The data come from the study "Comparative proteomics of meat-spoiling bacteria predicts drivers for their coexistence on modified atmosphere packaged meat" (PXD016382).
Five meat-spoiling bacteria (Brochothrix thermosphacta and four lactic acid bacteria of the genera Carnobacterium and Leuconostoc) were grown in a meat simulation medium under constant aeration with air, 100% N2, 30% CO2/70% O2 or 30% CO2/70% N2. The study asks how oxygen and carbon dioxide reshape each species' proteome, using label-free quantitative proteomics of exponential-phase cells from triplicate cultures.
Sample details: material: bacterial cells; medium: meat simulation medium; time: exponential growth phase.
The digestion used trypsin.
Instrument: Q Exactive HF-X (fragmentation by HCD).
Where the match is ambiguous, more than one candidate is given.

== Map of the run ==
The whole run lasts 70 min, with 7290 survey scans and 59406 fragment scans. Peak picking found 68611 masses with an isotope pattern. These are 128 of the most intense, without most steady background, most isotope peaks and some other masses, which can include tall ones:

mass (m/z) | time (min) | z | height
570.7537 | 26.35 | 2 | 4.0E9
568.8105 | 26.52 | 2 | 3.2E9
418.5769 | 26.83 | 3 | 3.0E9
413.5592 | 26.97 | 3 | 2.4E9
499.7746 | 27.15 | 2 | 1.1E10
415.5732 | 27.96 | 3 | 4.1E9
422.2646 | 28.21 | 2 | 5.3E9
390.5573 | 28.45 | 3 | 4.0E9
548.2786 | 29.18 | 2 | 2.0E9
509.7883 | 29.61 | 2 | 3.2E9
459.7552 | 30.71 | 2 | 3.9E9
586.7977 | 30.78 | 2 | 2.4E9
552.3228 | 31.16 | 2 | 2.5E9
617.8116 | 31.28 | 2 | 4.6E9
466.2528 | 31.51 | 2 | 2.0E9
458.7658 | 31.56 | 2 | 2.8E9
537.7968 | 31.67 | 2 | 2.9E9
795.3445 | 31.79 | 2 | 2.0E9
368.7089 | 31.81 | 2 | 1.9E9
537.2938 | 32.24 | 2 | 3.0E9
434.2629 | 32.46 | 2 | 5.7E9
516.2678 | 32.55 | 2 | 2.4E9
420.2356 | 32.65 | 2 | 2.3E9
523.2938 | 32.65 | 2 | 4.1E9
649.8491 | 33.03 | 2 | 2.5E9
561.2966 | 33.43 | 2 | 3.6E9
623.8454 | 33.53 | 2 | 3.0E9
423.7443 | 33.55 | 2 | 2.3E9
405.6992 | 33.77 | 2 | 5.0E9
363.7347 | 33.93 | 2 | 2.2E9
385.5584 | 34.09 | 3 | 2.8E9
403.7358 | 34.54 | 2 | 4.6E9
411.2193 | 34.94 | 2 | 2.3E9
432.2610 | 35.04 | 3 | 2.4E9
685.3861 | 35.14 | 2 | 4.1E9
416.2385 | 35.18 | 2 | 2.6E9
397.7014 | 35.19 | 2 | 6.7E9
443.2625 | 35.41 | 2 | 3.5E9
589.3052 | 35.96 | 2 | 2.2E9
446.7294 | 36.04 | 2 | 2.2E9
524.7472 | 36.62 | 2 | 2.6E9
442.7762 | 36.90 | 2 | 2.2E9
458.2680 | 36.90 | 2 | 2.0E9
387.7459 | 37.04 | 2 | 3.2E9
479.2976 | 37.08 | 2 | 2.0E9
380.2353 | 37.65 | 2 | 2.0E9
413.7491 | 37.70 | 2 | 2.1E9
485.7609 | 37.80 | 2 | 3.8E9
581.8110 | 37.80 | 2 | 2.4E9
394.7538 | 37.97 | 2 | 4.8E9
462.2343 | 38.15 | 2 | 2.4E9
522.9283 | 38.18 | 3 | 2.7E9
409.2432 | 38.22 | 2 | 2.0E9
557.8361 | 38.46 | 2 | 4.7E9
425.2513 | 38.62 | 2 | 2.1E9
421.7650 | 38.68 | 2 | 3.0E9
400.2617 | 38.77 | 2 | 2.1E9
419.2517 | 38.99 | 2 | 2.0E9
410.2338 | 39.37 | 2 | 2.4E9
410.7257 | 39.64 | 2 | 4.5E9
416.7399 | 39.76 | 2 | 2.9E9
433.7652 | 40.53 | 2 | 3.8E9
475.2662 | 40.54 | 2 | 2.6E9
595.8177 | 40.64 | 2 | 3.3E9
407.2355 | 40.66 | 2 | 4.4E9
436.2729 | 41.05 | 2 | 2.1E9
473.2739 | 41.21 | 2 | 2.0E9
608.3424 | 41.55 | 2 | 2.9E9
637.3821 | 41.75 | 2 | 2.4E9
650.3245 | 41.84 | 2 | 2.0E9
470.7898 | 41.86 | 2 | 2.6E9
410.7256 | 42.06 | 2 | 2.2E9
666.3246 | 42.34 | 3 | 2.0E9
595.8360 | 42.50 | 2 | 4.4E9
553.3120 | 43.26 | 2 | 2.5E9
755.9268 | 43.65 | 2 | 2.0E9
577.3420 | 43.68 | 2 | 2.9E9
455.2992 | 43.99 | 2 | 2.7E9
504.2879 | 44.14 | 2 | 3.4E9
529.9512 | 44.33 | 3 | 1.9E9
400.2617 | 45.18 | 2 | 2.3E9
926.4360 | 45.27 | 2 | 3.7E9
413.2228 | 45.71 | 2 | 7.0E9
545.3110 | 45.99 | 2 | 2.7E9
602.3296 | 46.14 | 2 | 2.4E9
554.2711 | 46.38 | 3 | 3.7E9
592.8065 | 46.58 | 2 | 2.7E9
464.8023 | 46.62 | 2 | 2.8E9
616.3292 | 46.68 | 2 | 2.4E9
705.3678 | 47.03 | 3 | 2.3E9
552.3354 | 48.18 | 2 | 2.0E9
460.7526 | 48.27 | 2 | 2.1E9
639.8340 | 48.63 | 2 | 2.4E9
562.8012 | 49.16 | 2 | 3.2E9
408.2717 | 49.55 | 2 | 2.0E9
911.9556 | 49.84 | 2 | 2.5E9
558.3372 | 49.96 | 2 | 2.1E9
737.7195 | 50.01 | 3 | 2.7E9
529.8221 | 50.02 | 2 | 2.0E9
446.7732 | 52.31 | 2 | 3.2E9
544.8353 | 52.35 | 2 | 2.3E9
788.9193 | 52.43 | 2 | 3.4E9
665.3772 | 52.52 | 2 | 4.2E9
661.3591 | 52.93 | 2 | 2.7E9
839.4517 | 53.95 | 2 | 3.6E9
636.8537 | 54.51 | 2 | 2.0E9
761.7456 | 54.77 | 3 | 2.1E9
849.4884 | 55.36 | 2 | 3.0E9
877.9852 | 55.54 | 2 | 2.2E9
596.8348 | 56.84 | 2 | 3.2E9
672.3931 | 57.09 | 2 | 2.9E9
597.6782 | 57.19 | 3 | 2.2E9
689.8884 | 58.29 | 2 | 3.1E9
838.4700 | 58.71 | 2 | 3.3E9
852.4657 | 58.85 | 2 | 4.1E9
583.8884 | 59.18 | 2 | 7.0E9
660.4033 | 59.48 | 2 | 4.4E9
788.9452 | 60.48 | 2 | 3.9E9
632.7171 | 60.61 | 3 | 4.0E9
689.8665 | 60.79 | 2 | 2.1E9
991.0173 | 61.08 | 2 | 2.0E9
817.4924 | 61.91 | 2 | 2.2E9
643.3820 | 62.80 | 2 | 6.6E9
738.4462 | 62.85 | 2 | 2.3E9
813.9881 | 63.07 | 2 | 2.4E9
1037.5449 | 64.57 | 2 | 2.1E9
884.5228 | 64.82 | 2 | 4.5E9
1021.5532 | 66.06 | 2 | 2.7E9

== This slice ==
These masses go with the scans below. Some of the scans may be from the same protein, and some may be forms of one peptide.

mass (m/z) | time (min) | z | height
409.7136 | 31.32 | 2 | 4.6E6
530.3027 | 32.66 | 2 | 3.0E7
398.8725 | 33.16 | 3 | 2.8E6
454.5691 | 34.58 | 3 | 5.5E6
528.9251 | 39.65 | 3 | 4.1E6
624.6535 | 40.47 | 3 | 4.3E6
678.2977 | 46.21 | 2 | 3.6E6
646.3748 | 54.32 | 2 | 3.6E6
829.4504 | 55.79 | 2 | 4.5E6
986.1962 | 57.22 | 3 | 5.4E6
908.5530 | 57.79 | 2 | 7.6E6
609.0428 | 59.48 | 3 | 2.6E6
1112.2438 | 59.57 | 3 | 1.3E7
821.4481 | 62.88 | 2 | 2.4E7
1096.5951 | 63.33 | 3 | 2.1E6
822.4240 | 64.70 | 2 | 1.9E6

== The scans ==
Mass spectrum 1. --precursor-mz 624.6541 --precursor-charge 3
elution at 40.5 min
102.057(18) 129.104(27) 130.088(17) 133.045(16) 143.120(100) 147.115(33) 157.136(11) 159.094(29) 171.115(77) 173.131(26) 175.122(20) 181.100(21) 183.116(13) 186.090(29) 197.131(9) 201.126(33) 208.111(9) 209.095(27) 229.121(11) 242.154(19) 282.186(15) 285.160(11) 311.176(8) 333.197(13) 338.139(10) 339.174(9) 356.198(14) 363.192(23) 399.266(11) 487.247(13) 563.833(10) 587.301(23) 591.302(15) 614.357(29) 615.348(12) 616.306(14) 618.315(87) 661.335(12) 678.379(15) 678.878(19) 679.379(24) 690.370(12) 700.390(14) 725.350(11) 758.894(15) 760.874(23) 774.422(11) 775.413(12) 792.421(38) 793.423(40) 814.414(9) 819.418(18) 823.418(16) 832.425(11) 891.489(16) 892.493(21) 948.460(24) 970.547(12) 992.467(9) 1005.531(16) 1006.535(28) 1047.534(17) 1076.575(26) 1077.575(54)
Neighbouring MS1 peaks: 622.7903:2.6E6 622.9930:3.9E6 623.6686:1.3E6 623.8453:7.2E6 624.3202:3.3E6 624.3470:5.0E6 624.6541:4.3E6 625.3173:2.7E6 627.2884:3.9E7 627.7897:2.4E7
Potential peptides:
1. QPEC[+57.0215]ETRPVIEQAWK picked at isotope +1 - firm
From: 5-formyltetrahydrofolate cyclo-ligase (CNY62_01895, A0A1D2LGT9)
Peak labels:
102.057(18) [imm. E] 129.104(27) [y1-H2O] 130.088(17) [y1-NH3] 133.045(16) [imm. C(cam)] 143.120(100) [none] 147.115(33) [y1] 157.136(11) [none] 159.094(29) [imm. W] 171.115(77) [none] 173.131(26) [none] 175.122(20) [none] 181.100(21) [none] 183.116(13) [none] 186.090(29) [none] 197.131(9) [none] 201.126(33) [none] 208.111(9) [b2-H2O] 209.095(27) [b2-NH3] 229.121(11) [none] 242.154(19) [none] 282.186(15) [none] 285.160(11) [none] 311.176(8) [none] 333.197(13) [y2] 338.139(10) [b3-NH3] 339.174(9) [none] 356.198(14) [none] 363.192(23) [none] 399.266(11) [none] 487.247(13) [none] 563.833(10) [y9^2] 587.301(23) [none] 591.302(15) [none] 614.357(29) [y10^2] 615.348(12) [none] 616.306(14) [none] 618.315(87) [precursor-H2O^3] 661.335(12) [y5] 678.379(15) [none] 678.878(19) [y11^2] 679.379(24) [y11^2 isotope] 690.370(12) [none] 700.390(14) [none] 725.350(11) [b12-H2O^2] 758.894(15) [y12^2] 760.874(23) [b13-H2O^2] 774.422(11) [y6] 775.413(12) [none] 792.421(38) [none] 793.423(40) [none] 814.414(9) [y13-H2O^2] 819.418(18) [none] 823.418(16) [y13^2] 832.425(11) [none] 891.489(16) [none] 892.493(21) [none] 948.460(24) [none] 970.547(12) [y8] 992.467(9) [none] 1005.531(16) [none] 1006.535(28) [none] 1047.534(17) [none] 1076.575(26) [none] 1077.575(54) [none]

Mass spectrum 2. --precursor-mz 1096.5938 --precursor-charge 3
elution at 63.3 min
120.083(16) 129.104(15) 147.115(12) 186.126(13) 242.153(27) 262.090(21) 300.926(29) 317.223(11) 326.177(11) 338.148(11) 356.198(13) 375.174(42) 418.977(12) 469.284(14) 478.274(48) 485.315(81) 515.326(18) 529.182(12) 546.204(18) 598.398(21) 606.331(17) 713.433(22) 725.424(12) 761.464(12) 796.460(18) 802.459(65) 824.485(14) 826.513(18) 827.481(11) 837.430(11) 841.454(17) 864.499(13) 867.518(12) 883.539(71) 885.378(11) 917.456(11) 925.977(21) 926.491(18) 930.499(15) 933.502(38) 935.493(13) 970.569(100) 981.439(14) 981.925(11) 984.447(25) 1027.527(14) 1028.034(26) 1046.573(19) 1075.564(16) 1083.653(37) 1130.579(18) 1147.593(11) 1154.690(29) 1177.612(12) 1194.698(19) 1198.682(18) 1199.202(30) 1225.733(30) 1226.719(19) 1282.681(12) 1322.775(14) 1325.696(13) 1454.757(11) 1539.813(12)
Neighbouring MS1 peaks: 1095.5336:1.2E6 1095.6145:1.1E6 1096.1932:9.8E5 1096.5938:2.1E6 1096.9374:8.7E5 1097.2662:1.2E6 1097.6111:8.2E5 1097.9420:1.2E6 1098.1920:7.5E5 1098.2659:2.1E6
Potential peptides: no reliable match

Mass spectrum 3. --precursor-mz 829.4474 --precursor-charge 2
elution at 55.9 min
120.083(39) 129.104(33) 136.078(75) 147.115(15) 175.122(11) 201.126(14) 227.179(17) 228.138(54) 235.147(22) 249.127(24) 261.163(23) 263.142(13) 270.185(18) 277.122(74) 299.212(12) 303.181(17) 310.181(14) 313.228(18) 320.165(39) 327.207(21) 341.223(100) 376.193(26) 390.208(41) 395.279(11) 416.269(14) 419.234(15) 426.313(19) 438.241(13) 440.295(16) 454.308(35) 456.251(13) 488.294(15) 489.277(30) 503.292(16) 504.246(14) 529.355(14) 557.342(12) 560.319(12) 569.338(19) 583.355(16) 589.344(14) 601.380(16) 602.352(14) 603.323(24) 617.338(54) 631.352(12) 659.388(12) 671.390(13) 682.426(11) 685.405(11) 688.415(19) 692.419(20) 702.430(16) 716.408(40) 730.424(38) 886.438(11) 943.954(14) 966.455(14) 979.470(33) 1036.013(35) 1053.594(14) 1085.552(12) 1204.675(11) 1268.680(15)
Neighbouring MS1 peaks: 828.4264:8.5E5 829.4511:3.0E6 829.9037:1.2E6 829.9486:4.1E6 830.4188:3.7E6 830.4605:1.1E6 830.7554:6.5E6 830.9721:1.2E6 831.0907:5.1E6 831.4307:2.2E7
Potential peptides:
1. FELSQTM[+15.9949]IYLIQR - firm
From: bis(5'-nucleosyl)-tetraphosphatase (symmetrical) (yqeK, A0A1D2LGG1)
Peak labels:
120.083(39) [imm. F] 129.104(33) [none] 136.078(75) [imm. Y] 147.115(15) [none] 175.122(11) [y1] 201.126(14) [none] 227.179(17) [none] 228.138(54) [none] 235.147(22) [none] 249.127(24) [a2] 261.163(23) [none] 263.142(13) [none] 270.185(18) [none] 277.122(74) [b2] 299.212(12) [none] 303.181(17) [y2] 310.181(14) [none] 313.228(18) [none] 320.165(39) [none] 327.207(21) [none] 341.223(100) [none] 376.193(26) [none] 390.208(41) [b3] 395.279(11) [none] 416.269(14) [y3] 419.234(15) [none] 426.313(19) [none] 438.241(13) [none] 440.295(16) [none] 454.308(35) [none] 456.251(13) [none] 488.294(15) [none] 489.277(30) [none] 503.292(16) [none] 504.246(14) [none] 529.355(14) [y4] 557.342(12) [none] 560.319(12) [none] 569.338(19) [none] 583.355(16) [none] 589.344(14) [none] 601.380(16) [none] 602.352(14) [none] 603.323(24) [none] 617.338(54) [none] 631.352(12) [none] 659.388(12) [none] 671.390(13) [none] 682.426(11) [none] 685.405(11) [none] 688.415(19) [none] 692.419(20) [y5] 702.430(16) [none] 716.408(40) [none] 730.424(38) [none] 886.438(11) [none] 943.954(14) [none] 966.455(14) [none] 979.470(33) [none] 1036.013(35) [none] 1053.594(14) [y8] 1085.552(12) [none] 1204.675(11) [none] 1268.680(15) [y10]

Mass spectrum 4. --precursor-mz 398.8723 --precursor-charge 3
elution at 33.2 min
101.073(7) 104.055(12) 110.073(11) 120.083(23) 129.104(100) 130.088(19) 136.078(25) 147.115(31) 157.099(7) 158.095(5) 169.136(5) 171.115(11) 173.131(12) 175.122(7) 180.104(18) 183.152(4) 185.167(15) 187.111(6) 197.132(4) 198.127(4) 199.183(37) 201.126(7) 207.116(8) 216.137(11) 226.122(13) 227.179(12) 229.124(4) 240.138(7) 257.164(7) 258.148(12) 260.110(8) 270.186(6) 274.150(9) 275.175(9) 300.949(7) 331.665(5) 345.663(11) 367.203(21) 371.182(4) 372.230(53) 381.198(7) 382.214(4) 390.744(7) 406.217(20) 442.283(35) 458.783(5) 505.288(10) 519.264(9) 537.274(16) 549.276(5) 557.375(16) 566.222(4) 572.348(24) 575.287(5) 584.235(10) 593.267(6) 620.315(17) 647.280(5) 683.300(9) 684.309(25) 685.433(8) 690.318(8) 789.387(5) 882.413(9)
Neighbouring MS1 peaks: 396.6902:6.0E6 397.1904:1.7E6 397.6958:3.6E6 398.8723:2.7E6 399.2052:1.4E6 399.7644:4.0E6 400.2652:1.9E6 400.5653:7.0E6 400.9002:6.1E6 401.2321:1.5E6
Potential peptides:
1. KWIM[+15.9949]DETQK - good
From: Dephospho-CoA kinase (coaE, A0AAW8R8W3, Carnobacterium divergens)
Peak labels:
101.073(7) [imm. Q] 104.055(12) [imm. M] 110.073(11) [none] 120.083(23) [none] 129.104(100) [none] 130.088(19) [y1-NH3] 136.078(25) [none] 147.115(31) [y1] 157.099(7) [none] 158.095(5) [b2^2] 169.136(5) [none] 171.115(11) [none] 173.131(12) [none] 175.122(7) [none] 180.104(18) [none] 183.152(4) [none] 185.167(15) [none] 187.111(6) [none] 197.132(4) [none] 198.127(4) [none] 199.183(37) [none] 201.126(7) [none] 207.116(8) [none] 216.137(11) [none] 226.122(13) [none] 227.179(12) [none] 229.124(4) [none] 240.138(7) [none] 257.164(7) [none] 258.148(12) [y2-NH3] 260.110(8) [none] 270.186(6) [none] 274.150(9) [none] 275.175(9) [y2] 300.949(7) [none] 331.665(5) [none] 345.663(11) [b5^2] 367.203(21) [none] 371.182(4) [none] 372.230(53) [none] 381.198(7) [none] 382.214(4) [none] 390.744(7) [none] 406.217(20) [none] 442.283(35) [none] 458.783(5) [none] 505.288(10) [none] 519.264(9) [none] 537.274(16) [none] 549.276(5) [none] 557.375(16) [none] 566.222(4) [none] 572.348(24) [none] 575.287(5) [none] 584.235(10) [none] 593.267(6) [none] 620.315(17) [none] 647.280(5) [none] 683.300(9) [none] 684.309(25) [none] 685.433(8) [none] 690.318(8) [b5] 789.387(5) [none] 882.413(9) [none]

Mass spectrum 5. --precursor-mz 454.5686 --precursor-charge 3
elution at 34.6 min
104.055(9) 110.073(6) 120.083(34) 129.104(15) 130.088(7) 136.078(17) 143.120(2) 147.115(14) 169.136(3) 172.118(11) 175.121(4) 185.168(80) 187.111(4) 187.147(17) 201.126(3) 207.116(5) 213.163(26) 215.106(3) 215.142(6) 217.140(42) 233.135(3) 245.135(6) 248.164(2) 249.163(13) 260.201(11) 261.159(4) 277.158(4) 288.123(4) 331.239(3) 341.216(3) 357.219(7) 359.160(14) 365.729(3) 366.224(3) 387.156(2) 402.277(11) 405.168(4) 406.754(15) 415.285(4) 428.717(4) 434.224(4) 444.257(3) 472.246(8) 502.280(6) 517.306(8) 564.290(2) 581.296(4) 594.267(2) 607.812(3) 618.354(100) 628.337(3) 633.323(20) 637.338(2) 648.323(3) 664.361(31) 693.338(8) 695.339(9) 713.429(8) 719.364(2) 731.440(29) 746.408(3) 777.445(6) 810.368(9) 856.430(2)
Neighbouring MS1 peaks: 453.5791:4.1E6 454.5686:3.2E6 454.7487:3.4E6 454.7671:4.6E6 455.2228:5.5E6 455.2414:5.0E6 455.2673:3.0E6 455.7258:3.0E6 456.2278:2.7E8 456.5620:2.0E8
Potential peptides:
1. FSSALHESLENK - good
From: DNA alkylation repair protein (CNY62_05125, A0A291BXL2)
Peak labels:
104.055(9) [none] 110.073(6) [imm. H] 120.083(34) [imm. F] 129.104(15) [y1-H2O] 130.088(7) [y1-NH3] 136.078(17) [none] 143.120(2) [none] 147.115(14) [y1] 169.136(3) [none] 172.118(11) [none] 175.121(4) [none] 185.168(80) [none] 187.111(4) [none] 187.147(17) [none] 201.126(3) [none] 207.116(5) [a2] 213.163(26) [none] 215.106(3) [none] 215.142(6) [none] 217.140(42) [none] 233.135(3) [none] 245.135(6) [none] 248.164(2) [none] 249.163(13) [none] 260.201(11) [none] 261.159(4) [y2] 277.158(4) [none] 288.123(4) [none] 331.239(3) [none] 341.216(3) [none] 357.219(7) [none] 359.160(14) [none] 365.729(3) [none] 366.224(3) [none] 387.156(2) [none] 402.277(11) [none] 405.168(4) [none] 406.754(15) [none] 415.285(4) [none] 428.717(4) [y7^2] 434.224(4) [none] 444.257(3) [none] 472.246(8) [none] 502.280(6) [none] 517.306(8) [none] 564.290(2) [y10^2] 581.296(4) [none] 594.267(2) [none] 607.812(3) [y11^2] 618.354(100) [none] 628.337(3) [none] 633.323(20) [none] 637.338(2) [none] 648.323(3) [none] 664.361(31) [none] 693.338(8) [none] 695.339(9) [none] 713.429(8) [none] 719.364(2) [y6] 731.440(29) [none] 746.408(3) [none] 777.445(6) [none] 810.368(9) [none] 856.430(2) [y7]
Looks chimeric with: VDNFMQR (2+, m/z 455.22): y1 175.121, b2 215.106, y3 434.224, y4 581.296, y5 695.339, y6 810.368

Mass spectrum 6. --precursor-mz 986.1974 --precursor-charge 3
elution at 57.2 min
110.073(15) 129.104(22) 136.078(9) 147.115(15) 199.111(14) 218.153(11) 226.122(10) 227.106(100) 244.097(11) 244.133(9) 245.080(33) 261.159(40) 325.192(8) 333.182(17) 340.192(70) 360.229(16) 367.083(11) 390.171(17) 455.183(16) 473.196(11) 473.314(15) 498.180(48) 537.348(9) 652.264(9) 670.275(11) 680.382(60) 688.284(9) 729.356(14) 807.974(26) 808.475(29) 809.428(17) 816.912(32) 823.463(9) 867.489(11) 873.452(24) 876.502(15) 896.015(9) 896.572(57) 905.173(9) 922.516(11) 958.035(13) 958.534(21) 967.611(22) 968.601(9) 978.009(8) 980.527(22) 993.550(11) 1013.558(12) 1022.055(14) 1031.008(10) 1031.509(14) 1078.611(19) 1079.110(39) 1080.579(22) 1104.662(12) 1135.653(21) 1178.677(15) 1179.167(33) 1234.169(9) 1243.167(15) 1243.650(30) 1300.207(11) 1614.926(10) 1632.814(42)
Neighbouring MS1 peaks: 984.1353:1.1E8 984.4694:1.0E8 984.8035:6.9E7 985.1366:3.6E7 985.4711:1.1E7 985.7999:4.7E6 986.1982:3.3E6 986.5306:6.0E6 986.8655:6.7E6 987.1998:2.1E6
Potential peptides:
1. EDLDQSLLQYHPNLWHAPVGAVLVNK - firm
From: bis(5'-nucleosyl)-tetraphosphatase (symmetrical) (yqeK, A0A1D2LGG1)
Peak labels:
110.073(15) [imm. H] 129.104(22) [y1-H2O] 136.078(9) [imm. Y] 147.115(15) [y1] 199.111(14) [none] 218.153(11) [none] 226.122(10) [none] 227.106(100) [none] 244.097(11) [none] 244.133(9) [y2-NH3] 245.080(33) [b2] 261.159(40) [y2] 325.192(8) [int(PNL)] 333.182(17) [none] 340.192(70) [none] 360.229(16) [y3] 367.083(11) [none] 390.171(17) [none] 455.183(16) [b4-H2O] 473.196(11) [b4] 473.314(15) [y4] 498.180(48) [none] 537.348(9) [int(PVGAVL)] 652.264(9) [none] 670.275(11) [b6-H2O] 680.382(60) [none] 688.284(9) [b6] 729.356(14) [none] 807.974(26) [y15^2] 808.475(29) [y15^2 isotope] 809.428(17) [none] 816.912(32) [none] 823.463(9) [none] 867.489(11) [none] 873.452(24) [none] 876.502(15) [y16^2] 896.015(9) [none] 896.572(57) [y9] 905.173(9) [none] 922.516(11) [none] 958.035(13) [y17^2] 958.534(21) [y17^2 isotope] 967.611(22) [y10] 968.601(9) [none] 978.009(8) [none] 980.527(22) [precursor-NH3^3] 993.550(11) [none] 1013.558(12) [y18-NH3^2] 1022.055(14) [y18^2] 1031.008(10) [b17^2] 1031.509(14) [b17^2 isotope] 1078.611(19) [y19^2] 1079.110(39) [y19^2 isotope] 1080.579(22) [none] 1104.662(12) [y11] 1135.653(21) [none] 1178.677(15) [y21^2] 1179.167(33) [none] 1234.169(9) [y22-NH3^2] 1243.167(15) [none] 1243.650(30) [none] 1300.207(11) [y23^2] 1614.926(10) [y15] 1632.814(42) [none]

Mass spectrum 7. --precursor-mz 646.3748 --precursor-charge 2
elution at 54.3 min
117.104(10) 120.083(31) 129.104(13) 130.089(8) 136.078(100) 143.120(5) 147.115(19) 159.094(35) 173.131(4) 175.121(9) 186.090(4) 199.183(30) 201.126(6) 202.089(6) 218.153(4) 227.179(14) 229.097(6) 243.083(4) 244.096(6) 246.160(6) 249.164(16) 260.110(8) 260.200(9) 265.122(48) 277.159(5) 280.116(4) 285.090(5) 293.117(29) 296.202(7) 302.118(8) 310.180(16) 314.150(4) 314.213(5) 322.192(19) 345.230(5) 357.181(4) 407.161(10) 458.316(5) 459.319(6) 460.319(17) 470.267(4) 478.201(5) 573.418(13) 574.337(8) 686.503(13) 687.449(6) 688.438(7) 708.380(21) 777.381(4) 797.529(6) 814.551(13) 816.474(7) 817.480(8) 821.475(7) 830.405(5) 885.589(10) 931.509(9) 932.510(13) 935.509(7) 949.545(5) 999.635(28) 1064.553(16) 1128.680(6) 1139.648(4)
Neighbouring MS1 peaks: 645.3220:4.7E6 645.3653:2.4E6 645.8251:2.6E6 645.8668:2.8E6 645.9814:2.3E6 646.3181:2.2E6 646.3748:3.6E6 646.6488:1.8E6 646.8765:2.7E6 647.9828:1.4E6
Potential peptides:
1. YENAQILSIIK - firm
From: Ribonuclease HII (rnhB, A0A1D2LY78)
Peak labels:
117.104(10) [none] 120.083(31) [none] 129.104(13) [y1-H2O] 130.089(8) [y1-NH3] 136.078(100) [imm. Y] 143.120(5) [none] 147.115(19) [y1] 159.094(35) [none] 173.131(4) [none] 175.121(9) [none] 186.090(4) [none] 199.183(30) [none] 201.126(6) [none] 202.089(6) [none] 218.153(4) [none] 227.179(14) [none] 229.097(6) [none] 243.083(4) [none] 244.096(6) [none] 246.160(6) [none] 249.164(16) [none] 260.110(8) [none] 260.200(9) [y2] 265.122(48) [a2] 277.159(5) [none] 280.116(4) [none] 285.090(5) [none] 293.117(29) [b2] 296.202(7) [int(ILS-H2O)] 302.118(8) [none] 310.180(16) [none] 314.150(4) [int(NAQ)] 314.213(5) [int(ILS)] 322.192(19) [none] 345.230(5) [none] 357.181(4) [none] 407.161(10) [b3] 458.316(5) [none] 459.319(6) [none] 460.319(17) [y4] 470.267(4) [none] 478.201(5) [b4] 573.418(13) [none] 574.337(8) [none] 686.503(13) [none] 687.449(6) [none] 688.438(7) [none] 708.380(21) [none] 777.381(4) [none] 797.529(6) [y7-NH3] 814.551(13) [y7] 816.474(7) [none] 817.480(8) [none] 821.475(7) [none] 830.405(5) [none] 885.589(10) [y8] 931.509(9) [none] 932.510(13) [none] 935.509(7) [none] 949.545(5) [none] 999.635(28) [y9] 1064.553(16) [none] 1128.680(6) [y10] 1139.648(4) [none]
Looks chimeric with: IIENISIADFR (2+, m/z 645.87): y1 175.121, b2 227.179, y2 322.192, b4 470.267, y6 708.380, y8 935.509, y9 1064.553

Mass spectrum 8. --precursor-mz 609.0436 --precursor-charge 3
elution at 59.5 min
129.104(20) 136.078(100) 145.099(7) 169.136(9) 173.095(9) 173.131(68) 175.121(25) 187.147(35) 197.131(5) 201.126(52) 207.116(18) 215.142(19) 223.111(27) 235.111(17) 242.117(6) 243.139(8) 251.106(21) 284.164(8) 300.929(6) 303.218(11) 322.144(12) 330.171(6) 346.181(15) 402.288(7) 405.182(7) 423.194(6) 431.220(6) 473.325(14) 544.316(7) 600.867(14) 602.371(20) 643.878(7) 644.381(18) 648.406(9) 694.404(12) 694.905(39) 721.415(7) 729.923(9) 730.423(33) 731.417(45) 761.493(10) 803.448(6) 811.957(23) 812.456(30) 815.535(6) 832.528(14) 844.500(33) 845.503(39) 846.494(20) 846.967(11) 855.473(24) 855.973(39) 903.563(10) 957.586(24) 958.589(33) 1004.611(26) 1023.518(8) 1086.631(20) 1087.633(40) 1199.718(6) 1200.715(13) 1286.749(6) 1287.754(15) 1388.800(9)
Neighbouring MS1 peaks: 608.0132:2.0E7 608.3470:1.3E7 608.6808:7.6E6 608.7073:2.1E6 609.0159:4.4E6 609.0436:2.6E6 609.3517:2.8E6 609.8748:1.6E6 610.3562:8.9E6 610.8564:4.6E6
Potential peptides: none found

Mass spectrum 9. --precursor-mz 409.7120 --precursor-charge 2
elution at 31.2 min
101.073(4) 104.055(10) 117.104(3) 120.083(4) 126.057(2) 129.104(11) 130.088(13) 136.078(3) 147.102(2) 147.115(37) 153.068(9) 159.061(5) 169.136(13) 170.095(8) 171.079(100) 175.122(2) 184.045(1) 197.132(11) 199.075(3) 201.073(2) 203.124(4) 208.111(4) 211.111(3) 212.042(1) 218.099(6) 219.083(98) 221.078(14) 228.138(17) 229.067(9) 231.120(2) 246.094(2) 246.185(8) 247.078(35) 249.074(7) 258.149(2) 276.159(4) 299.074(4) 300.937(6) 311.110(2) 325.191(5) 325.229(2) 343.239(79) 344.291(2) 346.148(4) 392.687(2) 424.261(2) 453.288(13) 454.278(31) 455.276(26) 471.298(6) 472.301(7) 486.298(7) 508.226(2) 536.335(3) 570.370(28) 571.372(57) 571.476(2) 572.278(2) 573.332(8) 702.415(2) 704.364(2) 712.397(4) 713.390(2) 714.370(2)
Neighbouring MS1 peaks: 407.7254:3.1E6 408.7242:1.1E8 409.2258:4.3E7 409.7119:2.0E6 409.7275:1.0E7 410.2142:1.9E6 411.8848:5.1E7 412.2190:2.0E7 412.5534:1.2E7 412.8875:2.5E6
Potential peptides:
1. NMSPLEK - good
From: bis(5'-nucleosyl)-tetraphosphatase (symmetrical) (yqeK, A0A1D2LGG1)
Peak labels:
101.073(4) [none] 104.055(10) [imm. M] 117.104(3) [none] 120.083(4) [none] 126.057(2) [none] 129.104(11) [y1-H2O] 130.088(13) [y1-NH3] 136.078(3) [none] 147.102(2) [none] 147.115(37) [y1] 153.068(9) [none] 159.061(5) [none] 169.136(13) [none] 170.095(8) [none] 171.079(100) [none] 175.122(2) [none] 184.045(1) [none] 197.132(11) [none] 199.075(3) [none] 201.073(2) [none] 203.124(4) [none] 208.111(4) [none] 211.111(3) [none] 212.042(1) [none] 218.099(6) [a2] 219.083(98) [none] 221.078(14) [none] 228.138(17) [none] 229.067(9) [b2-NH3] 231.120(2) [none] 246.094(2) [b2] 246.185(8) [none] 247.078(35) [none] 249.074(7) [none] 258.149(2) [y2-H2O] 276.159(4) [y2] 299.074(4) [none] 300.937(6) [none] 311.110(2) [none] 325.191(5) [none] 325.229(2) [none] 343.239(79) [none] 344.291(2) [none] 346.148(4) [none] 392.687(2) [none] 424.261(2) [none] 453.288(13) [none] 454.278(31) [none] 455.276(26) [none] 471.298(6) [none] 472.301(7) [none] 486.298(7) [y4] 508.226(2) [none] 536.335(3) [none] 570.370(28) [none] 571.372(57) [none] 571.476(2) [none] 572.278(2) [none] 573.332(8) [y5] 702.415(2) [none] 704.364(2) [none] 712.397(4) [none] 713.390(2) [none] 714.370(2) [none]
Looks chimeric with: DMVQPVK (2+, m/z 408.73): y2 246.185, b2 247.078, y3 343.239, b3 346.148, y4 471.298, y5 570.370

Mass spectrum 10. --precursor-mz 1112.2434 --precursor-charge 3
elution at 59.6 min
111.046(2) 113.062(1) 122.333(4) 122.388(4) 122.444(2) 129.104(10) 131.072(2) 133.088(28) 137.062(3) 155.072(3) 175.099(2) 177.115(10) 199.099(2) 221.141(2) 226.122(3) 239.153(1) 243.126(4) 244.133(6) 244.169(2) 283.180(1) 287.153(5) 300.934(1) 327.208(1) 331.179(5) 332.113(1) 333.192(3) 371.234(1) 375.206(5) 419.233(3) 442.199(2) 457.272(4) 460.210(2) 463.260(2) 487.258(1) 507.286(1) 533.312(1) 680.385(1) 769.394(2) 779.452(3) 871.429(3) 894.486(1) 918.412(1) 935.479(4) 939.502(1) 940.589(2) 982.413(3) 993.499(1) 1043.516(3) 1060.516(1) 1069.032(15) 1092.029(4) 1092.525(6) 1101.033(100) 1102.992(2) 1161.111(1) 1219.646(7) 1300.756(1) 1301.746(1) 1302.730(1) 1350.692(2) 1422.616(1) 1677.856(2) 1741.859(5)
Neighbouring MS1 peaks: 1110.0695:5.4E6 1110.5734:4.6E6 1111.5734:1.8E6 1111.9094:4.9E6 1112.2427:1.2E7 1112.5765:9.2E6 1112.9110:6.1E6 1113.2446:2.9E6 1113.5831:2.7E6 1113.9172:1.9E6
Potential peptides: unassigned

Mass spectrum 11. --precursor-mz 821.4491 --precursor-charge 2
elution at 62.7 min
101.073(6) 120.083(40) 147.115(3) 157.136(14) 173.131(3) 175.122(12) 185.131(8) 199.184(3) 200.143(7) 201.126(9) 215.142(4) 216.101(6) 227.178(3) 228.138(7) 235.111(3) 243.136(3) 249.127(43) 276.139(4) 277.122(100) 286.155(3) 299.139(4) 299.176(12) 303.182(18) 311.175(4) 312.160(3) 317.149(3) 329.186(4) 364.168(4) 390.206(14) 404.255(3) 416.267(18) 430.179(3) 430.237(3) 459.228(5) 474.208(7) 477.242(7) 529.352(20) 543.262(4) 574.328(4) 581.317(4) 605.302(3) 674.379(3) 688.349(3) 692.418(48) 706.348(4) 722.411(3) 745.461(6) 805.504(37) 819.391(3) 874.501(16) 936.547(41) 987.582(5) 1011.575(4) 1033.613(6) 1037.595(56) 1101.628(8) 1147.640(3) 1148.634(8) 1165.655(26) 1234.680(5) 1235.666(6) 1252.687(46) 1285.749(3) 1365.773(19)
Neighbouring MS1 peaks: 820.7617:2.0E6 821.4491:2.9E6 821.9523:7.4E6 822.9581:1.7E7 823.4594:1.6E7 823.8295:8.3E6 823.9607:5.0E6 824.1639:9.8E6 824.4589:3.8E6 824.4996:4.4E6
Against scan 3, this peptide measures about 16.00 Da lighter. The peaks in common include that scan's b2, b3, y1, y2, y3, y4 and y5. Shifted by that mass: scan 3's y8 to 1037.595, y10 to 1252.687.
Potential peptides:
1. FELSQTMIYLIQR - firm
From: bis(5'-nucleosyl)-tetraphosphatase (symmetrical) (yqeK, A0A1D2LGG1)
Peak labels:
101.073(6) [imm. Q] 120.083(40) [imm. F] 147.115(3) [none] 157.136(14) [none] 173.131(3) [int(LS-CO)] 175.122(12) [y1] 185.131(8) [none] 199.184(3) [int(LI-CO)] 200.143(7) [none] 201.126(9) [int(LS)] 215.142(4) [int(EL-CO)] 216.101(6) [int(SQ)] 227.178(3) [int(LI)] 228.138(7) [none] 235.111(3) [none] 243.136(3) [int(EL)] 249.127(43) [a2] 276.139(4) [none] 277.122(100) [b2] 286.155(3) [y2-NH3] 299.139(4) [int(SQT-H2O)] 299.176(12) [none] 303.182(18) [y2] 311.175(4) [int(LSQ-H2O)] 312.160(3) [none] 317.149(3) [int(SQT)] 329.186(4) [int(LSQ)] 364.168(4) [none] 390.206(14) [b3] 404.255(3) [none] 416.267(18) [y3] 430.179(3) [none] 430.237(3) [int(LSQT)] 459.228(5) [b4-H2O] 474.208(7) [none] 477.242(7) [b4] 529.352(20) [y4] 543.262(4) [none] 574.328(4) [y9-H2O^2] 581.317(4) [none] 605.302(3) [b5] 674.379(3) [y11-H2O^2] 688.349(3) [none] 692.418(48) [y5] 706.348(4) [b6] 722.411(3) [none] 745.461(6) [none] 805.504(37) [y6] 819.391(3) [none] 874.501(16) [none] 936.547(41) [y7] 987.582(5) [none] 1011.575(4) [none] 1033.613(6) [none] 1037.595(56) [y8] 1101.628(8) [none] 1147.640(3) [y9-H2O] 1148.634(8) [y9-NH3] 1165.655(26) [y9] 1234.680(5) [y10-H2O] 1235.666(6) [y10-NH3] 1252.687(46) [y10] 1285.749(3) [none] 1365.773(19) [y11]

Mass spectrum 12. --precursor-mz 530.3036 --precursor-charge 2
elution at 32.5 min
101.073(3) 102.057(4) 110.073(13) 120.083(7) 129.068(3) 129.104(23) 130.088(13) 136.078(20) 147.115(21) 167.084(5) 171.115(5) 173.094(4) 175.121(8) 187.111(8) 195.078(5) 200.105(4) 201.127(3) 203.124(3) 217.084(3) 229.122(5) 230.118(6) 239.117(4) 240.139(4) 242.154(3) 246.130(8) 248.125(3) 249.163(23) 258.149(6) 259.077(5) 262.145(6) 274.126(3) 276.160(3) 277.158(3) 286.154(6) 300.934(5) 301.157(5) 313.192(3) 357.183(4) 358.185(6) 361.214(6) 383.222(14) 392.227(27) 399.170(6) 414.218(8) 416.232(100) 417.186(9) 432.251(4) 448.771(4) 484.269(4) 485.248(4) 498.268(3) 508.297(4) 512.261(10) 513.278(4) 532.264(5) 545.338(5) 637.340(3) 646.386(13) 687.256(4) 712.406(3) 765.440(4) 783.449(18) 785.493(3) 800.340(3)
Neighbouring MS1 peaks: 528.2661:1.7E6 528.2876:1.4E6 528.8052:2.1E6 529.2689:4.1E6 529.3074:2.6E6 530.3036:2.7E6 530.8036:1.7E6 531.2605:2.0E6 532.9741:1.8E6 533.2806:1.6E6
Potential peptides:
1. YIHTLGVEK - firm
From: bis(5'-nucleosyl)-tetraphosphatase (symmetrical) (yqeK, A0A1D2LGG1)
Peak labels:
101.073(3) [none] 102.057(4) [imm. E] 110.073(13) [imm. H] 120.083(7) [none] 129.068(3) [none] 129.104(23) [y1-H2O] 130.088(13) [y1-NH3] 136.078(20) [imm. Y] 147.115(21) [y1] 167.084(5) [none] 171.115(5) [none] 173.094(4) [none] 175.121(8) [none] 187.111(8) [none] 195.078(5) [none] 200.105(4) [none] 201.127(3) [none] 203.124(3) [none] 217.084(3) [none] 229.122(5) [none] 230.118(6) [none] 239.117(4) [none] 240.139(4) [none] 242.154(3) [none] 246.130(8) [none] 248.125(3) [none] 249.163(23) [a2] 258.149(6) [y2-H2O] 259.077(5) [none] 262.145(6) [none] 274.126(3) [none] 276.160(3) [y2] 277.158(3) [b2] 286.154(6) [none] 300.934(5) [none] 301.157(5) [none] 313.192(3) [none] 357.183(4) [none] 358.185(6) [none] 361.214(6) [none] 383.222(14) [y7-H2O^2] 392.227(27) [y7^2] 399.170(6) [none] 414.218(8) [b3] 416.232(100) [none] 417.186(9) [none] 432.251(4) [y4] 448.771(4) [y8^2] 484.269(4) [none] 485.248(4) [none] 498.268(3) [none] 508.297(4) [none] 512.261(10) [none] 513.278(4) [none] 532.264(5) [none] 545.338(5) [y5] 637.340(3) [none] 646.386(13) [y6] 687.256(4) [none] 712.406(3) [none] 765.440(4) [y7-H2O] 783.449(18) [y7] 785.493(3) [none] 800.340(3) [none]

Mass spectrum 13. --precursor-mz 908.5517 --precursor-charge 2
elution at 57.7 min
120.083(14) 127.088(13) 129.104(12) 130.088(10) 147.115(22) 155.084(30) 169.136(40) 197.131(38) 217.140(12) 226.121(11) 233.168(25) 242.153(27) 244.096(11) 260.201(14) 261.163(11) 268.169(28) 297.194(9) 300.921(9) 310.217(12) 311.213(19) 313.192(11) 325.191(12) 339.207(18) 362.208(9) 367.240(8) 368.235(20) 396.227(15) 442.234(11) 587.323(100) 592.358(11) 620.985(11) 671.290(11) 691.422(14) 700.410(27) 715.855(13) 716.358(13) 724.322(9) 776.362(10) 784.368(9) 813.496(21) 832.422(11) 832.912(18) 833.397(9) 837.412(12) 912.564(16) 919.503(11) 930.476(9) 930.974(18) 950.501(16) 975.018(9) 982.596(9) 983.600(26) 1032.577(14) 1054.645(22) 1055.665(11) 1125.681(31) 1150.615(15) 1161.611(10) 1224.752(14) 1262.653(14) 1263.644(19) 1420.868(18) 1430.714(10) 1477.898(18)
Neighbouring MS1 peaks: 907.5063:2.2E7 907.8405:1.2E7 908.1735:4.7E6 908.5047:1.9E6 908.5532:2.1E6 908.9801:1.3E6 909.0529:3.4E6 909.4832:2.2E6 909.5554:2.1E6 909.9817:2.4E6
Potential peptides:
1. GPLAGPVVAAAVILPQNTK - firm
From: Ribonuclease HII (rnhB, A0A1D2LY78)
Peak labels:
120.083(14) [none] 127.088(13) [a2] 129.104(12) [y1-H2O] 130.088(10) [y1-NH3] 147.115(22) [y1] 155.084(30) [b2] 169.136(40) [int(PV-CO)] 197.131(38) [int(PV)] 217.140(12) [none] 226.121(11) [int(PQ)] 233.168(25) [none] 242.153(27) [int(LAG)] 244.096(11) [none] 260.201(14) [none] 261.163(11) [none] 268.169(28) [b3] 297.194(9) [none] 300.921(9) [none] 310.217(12) [none] 311.213(19) [a4] 313.192(11) [int(VAAA)] 325.191(12) [int(AGPV)] 339.207(18) [b4] 362.208(9) [y3] 367.240(8) [int(PVVA)] 368.235(20) [a5] 396.227(15) [b5] 442.234(11) [none] 587.323(100) [y5] 592.358(11) [b7] 620.985(11) [none] 671.290(11) [none] 691.422(14) [b8] 700.410(27) [y6] 715.855(13) [none] 716.358(13) [none] 724.322(9) [none] 776.362(10) [none] 784.368(9) [none] 813.496(21) [y7] 832.422(11) [none] 832.912(18) [none] 833.397(9) [none] 837.412(12) [none] 912.564(16) [y8] 919.503(11) [none] 930.476(9) [none] 930.974(18) [none] 950.501(16) [none] 975.018(9) [none] 982.596(9) [none] 983.600(26) [y9] 1032.577(14) [none] 1054.645(22) [y10] 1055.665(11) [none] 1125.681(31) [y11] 1150.615(15) [none] 1161.611(10) [none] 1224.752(14) [y12] 1262.653(14) [none] 1263.644(19) [none] 1420.868(18) [y14] 1430.714(10) [none] 1477.898(18) [y15]

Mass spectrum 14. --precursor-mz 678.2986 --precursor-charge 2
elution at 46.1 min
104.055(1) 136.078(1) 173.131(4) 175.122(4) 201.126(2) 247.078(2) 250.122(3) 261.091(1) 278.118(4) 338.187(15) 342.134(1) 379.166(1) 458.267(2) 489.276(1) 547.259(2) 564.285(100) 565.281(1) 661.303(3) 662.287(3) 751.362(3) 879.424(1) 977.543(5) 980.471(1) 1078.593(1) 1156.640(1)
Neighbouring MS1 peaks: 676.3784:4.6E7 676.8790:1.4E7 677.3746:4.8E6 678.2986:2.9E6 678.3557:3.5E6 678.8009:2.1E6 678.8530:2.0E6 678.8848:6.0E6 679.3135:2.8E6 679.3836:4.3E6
Potential peptides:
1. MDETQWENFR - good
From: Uncharacterized protein (BTBSAS_10031, A0A1D2KNQ8)
Peak labels:
104.055(1) [imm. M] 136.078(1) [none] 173.131(4) [none] 175.122(4) [y1] 201.126(2) [none] 247.078(2) [b2] 250.122(3) [none] 261.091(1) [none] 278.118(4) [none] 338.187(15) [none] 342.134(1) [none] 379.166(1) [none] 458.267(2) [none] 489.276(1) [none] 547.259(2) [none] 564.285(100) [none] 565.281(1) [y4] 661.303(3) [none] 662.287(3) [none] 751.362(3) [y5] 879.424(1) [y6] 977.543(5) [none] 980.471(1) [y7] 1078.593(1) [none] 1156.640(1) [none]
Looks chimeric with: NYTPAEIGYSLK (2+, m/z 678.36): b2 278.118, b3 379.166, b5 547.259, y9 977.543, y10 1078.593

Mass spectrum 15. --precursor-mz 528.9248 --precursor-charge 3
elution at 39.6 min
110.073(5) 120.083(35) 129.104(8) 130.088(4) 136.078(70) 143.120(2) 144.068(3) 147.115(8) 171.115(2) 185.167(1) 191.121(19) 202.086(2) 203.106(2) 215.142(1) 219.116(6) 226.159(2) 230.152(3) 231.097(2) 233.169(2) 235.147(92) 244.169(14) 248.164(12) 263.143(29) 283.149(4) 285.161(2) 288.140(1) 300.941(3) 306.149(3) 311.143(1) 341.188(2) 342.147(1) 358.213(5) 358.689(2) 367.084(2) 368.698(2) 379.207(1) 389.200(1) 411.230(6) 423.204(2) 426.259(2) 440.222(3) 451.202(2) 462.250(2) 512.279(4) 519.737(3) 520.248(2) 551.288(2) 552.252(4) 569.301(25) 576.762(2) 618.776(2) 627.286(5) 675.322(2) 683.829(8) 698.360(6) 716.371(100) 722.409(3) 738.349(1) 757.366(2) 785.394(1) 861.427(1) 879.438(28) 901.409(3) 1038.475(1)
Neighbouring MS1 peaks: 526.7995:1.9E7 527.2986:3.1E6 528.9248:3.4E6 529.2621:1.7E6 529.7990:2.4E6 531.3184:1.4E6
Potential peptides:
1. AFLTNHYEETMTK - firm
From: DNA alkylation repair protein (CNY62_05125, A0A291BXL2)
Peak labels:
110.073(5) [imm. H] 120.083(35) [imm. F] 129.104(8) [y1-H2O] 130.088(4) [y1-NH3] 136.078(70) [imm. Y] 143.120(2) [none] 144.068(3) [none] 147.115(8) [y1] 171.115(2) [none] 185.167(1) [none] 191.121(19) [a2] 202.086(2) [none] 203.106(2) [none] 215.142(1) [none] 219.116(6) [b2] 226.159(2) [none] 230.152(3) [y2-H2O] 231.097(2) [none] 233.169(2) [none] 235.147(92) [none] 244.169(14) [none] 248.164(12) [y2] 263.143(29) [none] 283.149(4) [none] 285.161(2) [none] 288.140(1) [none] 300.941(3) [none] 306.149(3) [none] 311.143(1) [none] 341.188(2) [none] 342.147(1) [none] 358.213(5) [none] 358.689(2) [none] 367.084(2) [none] 368.698(2) [none] 379.207(1) [y3] 389.200(1) [none] 411.230(6) [none] 423.204(2) [none] 426.259(2) [none] 440.222(3) [none] 451.202(2) [none] 462.250(2) [none] 512.279(4) [none] 519.737(3) [y8^2] 520.248(2) [none] 551.288(2) [none] 552.252(4) [none] 569.301(25) [none] 576.762(2) [y9^2] 618.776(2) [y10-NH3^2] 627.286(5) [y10^2] 675.322(2) [y11-NH3^2] 683.829(8) [y11^2] 698.360(6) [none] 716.371(100) [none] 722.409(3) [none] 738.349(1) [y6] 757.366(2) [y12^2] 785.394(1) [none] 861.427(1) [none] 879.438(28) [none] 901.409(3) [y7] 1038.475(1) [y8]

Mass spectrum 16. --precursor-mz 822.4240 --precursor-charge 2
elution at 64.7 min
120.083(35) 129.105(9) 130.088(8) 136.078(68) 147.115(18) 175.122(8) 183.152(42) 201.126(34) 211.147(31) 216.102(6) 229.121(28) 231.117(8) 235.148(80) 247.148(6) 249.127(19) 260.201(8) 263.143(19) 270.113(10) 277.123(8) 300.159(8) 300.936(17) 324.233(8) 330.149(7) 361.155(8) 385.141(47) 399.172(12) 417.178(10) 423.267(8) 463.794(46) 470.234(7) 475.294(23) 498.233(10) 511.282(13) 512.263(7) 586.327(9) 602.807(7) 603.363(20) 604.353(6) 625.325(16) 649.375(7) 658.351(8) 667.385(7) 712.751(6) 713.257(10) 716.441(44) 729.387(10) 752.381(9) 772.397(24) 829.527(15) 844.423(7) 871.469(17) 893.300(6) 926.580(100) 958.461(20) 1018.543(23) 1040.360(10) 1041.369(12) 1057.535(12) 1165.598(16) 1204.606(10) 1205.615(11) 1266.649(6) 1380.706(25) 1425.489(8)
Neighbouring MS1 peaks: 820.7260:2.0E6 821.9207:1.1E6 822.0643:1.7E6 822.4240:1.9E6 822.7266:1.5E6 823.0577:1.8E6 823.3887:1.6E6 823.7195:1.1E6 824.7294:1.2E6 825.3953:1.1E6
Potential peptides: unknown

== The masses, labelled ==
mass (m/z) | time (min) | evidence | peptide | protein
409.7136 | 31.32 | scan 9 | NMSPLEK | yqeK
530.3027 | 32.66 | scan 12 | YIHTLGVEK | yqeK
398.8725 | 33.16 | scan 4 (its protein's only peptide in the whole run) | KWIM[+15.9949]DETQK | coaE (rests on one peptide)
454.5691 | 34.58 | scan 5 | FSSALHESLENK | DNA alkylation repair protein (A0A291BXL2)
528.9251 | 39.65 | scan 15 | AFLTNHYEETMTK | DNA alkylation repair protein (A0A291BXL2)
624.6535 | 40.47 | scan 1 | QPEC[+57.0215]ETRPVIEQAWK picked at isotope +1 | 5-formyltetrahydrofolate cyclo-ligase (A0A1D2LGT9)
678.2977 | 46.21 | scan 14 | MDETQWENFR | Uncharacterized protein (A0A1D2KNQ8)
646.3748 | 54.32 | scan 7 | YENAQILSIIK | rnhB
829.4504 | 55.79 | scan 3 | FELSQTM[+15.9949]IYLIQR | yqeK
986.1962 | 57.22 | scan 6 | EDLDQSLLQYHPNLWHAPVGAVLVNK | yqeK
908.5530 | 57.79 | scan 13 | GPLAGPVVAAAVILPQNTK | rnhB
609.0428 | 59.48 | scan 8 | unknown | -
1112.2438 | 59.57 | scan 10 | unknown | -
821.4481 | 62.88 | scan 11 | FELSQTMIYLIQR | yqeK
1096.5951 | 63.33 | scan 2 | unknown | -
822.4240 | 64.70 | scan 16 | unknown | -

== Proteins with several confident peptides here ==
- Scans 3, 6, 9, 11 and 12: 4 peptides of bis(5'-nucleosyl)-tetraphosphatase (symmetrical) (yqeK, A0A1D2LGG1). These scans cover residues 19-27, 68-93, 115-121 and 155-167 of its 196 residues.
- Scans 5 and 15: 2 peptides of DNA alkylation repair protein (CNY62_05125, A0A291BXL2). These scans cover residues 53-64 and 122-134 of its 365 residues.
- Scans 7 and 13: 2 peptides of Ribonuclease HII (rnhB, A0A1D2LY78). These scans cover residues 84-102 and 177-187 of its 257 residues.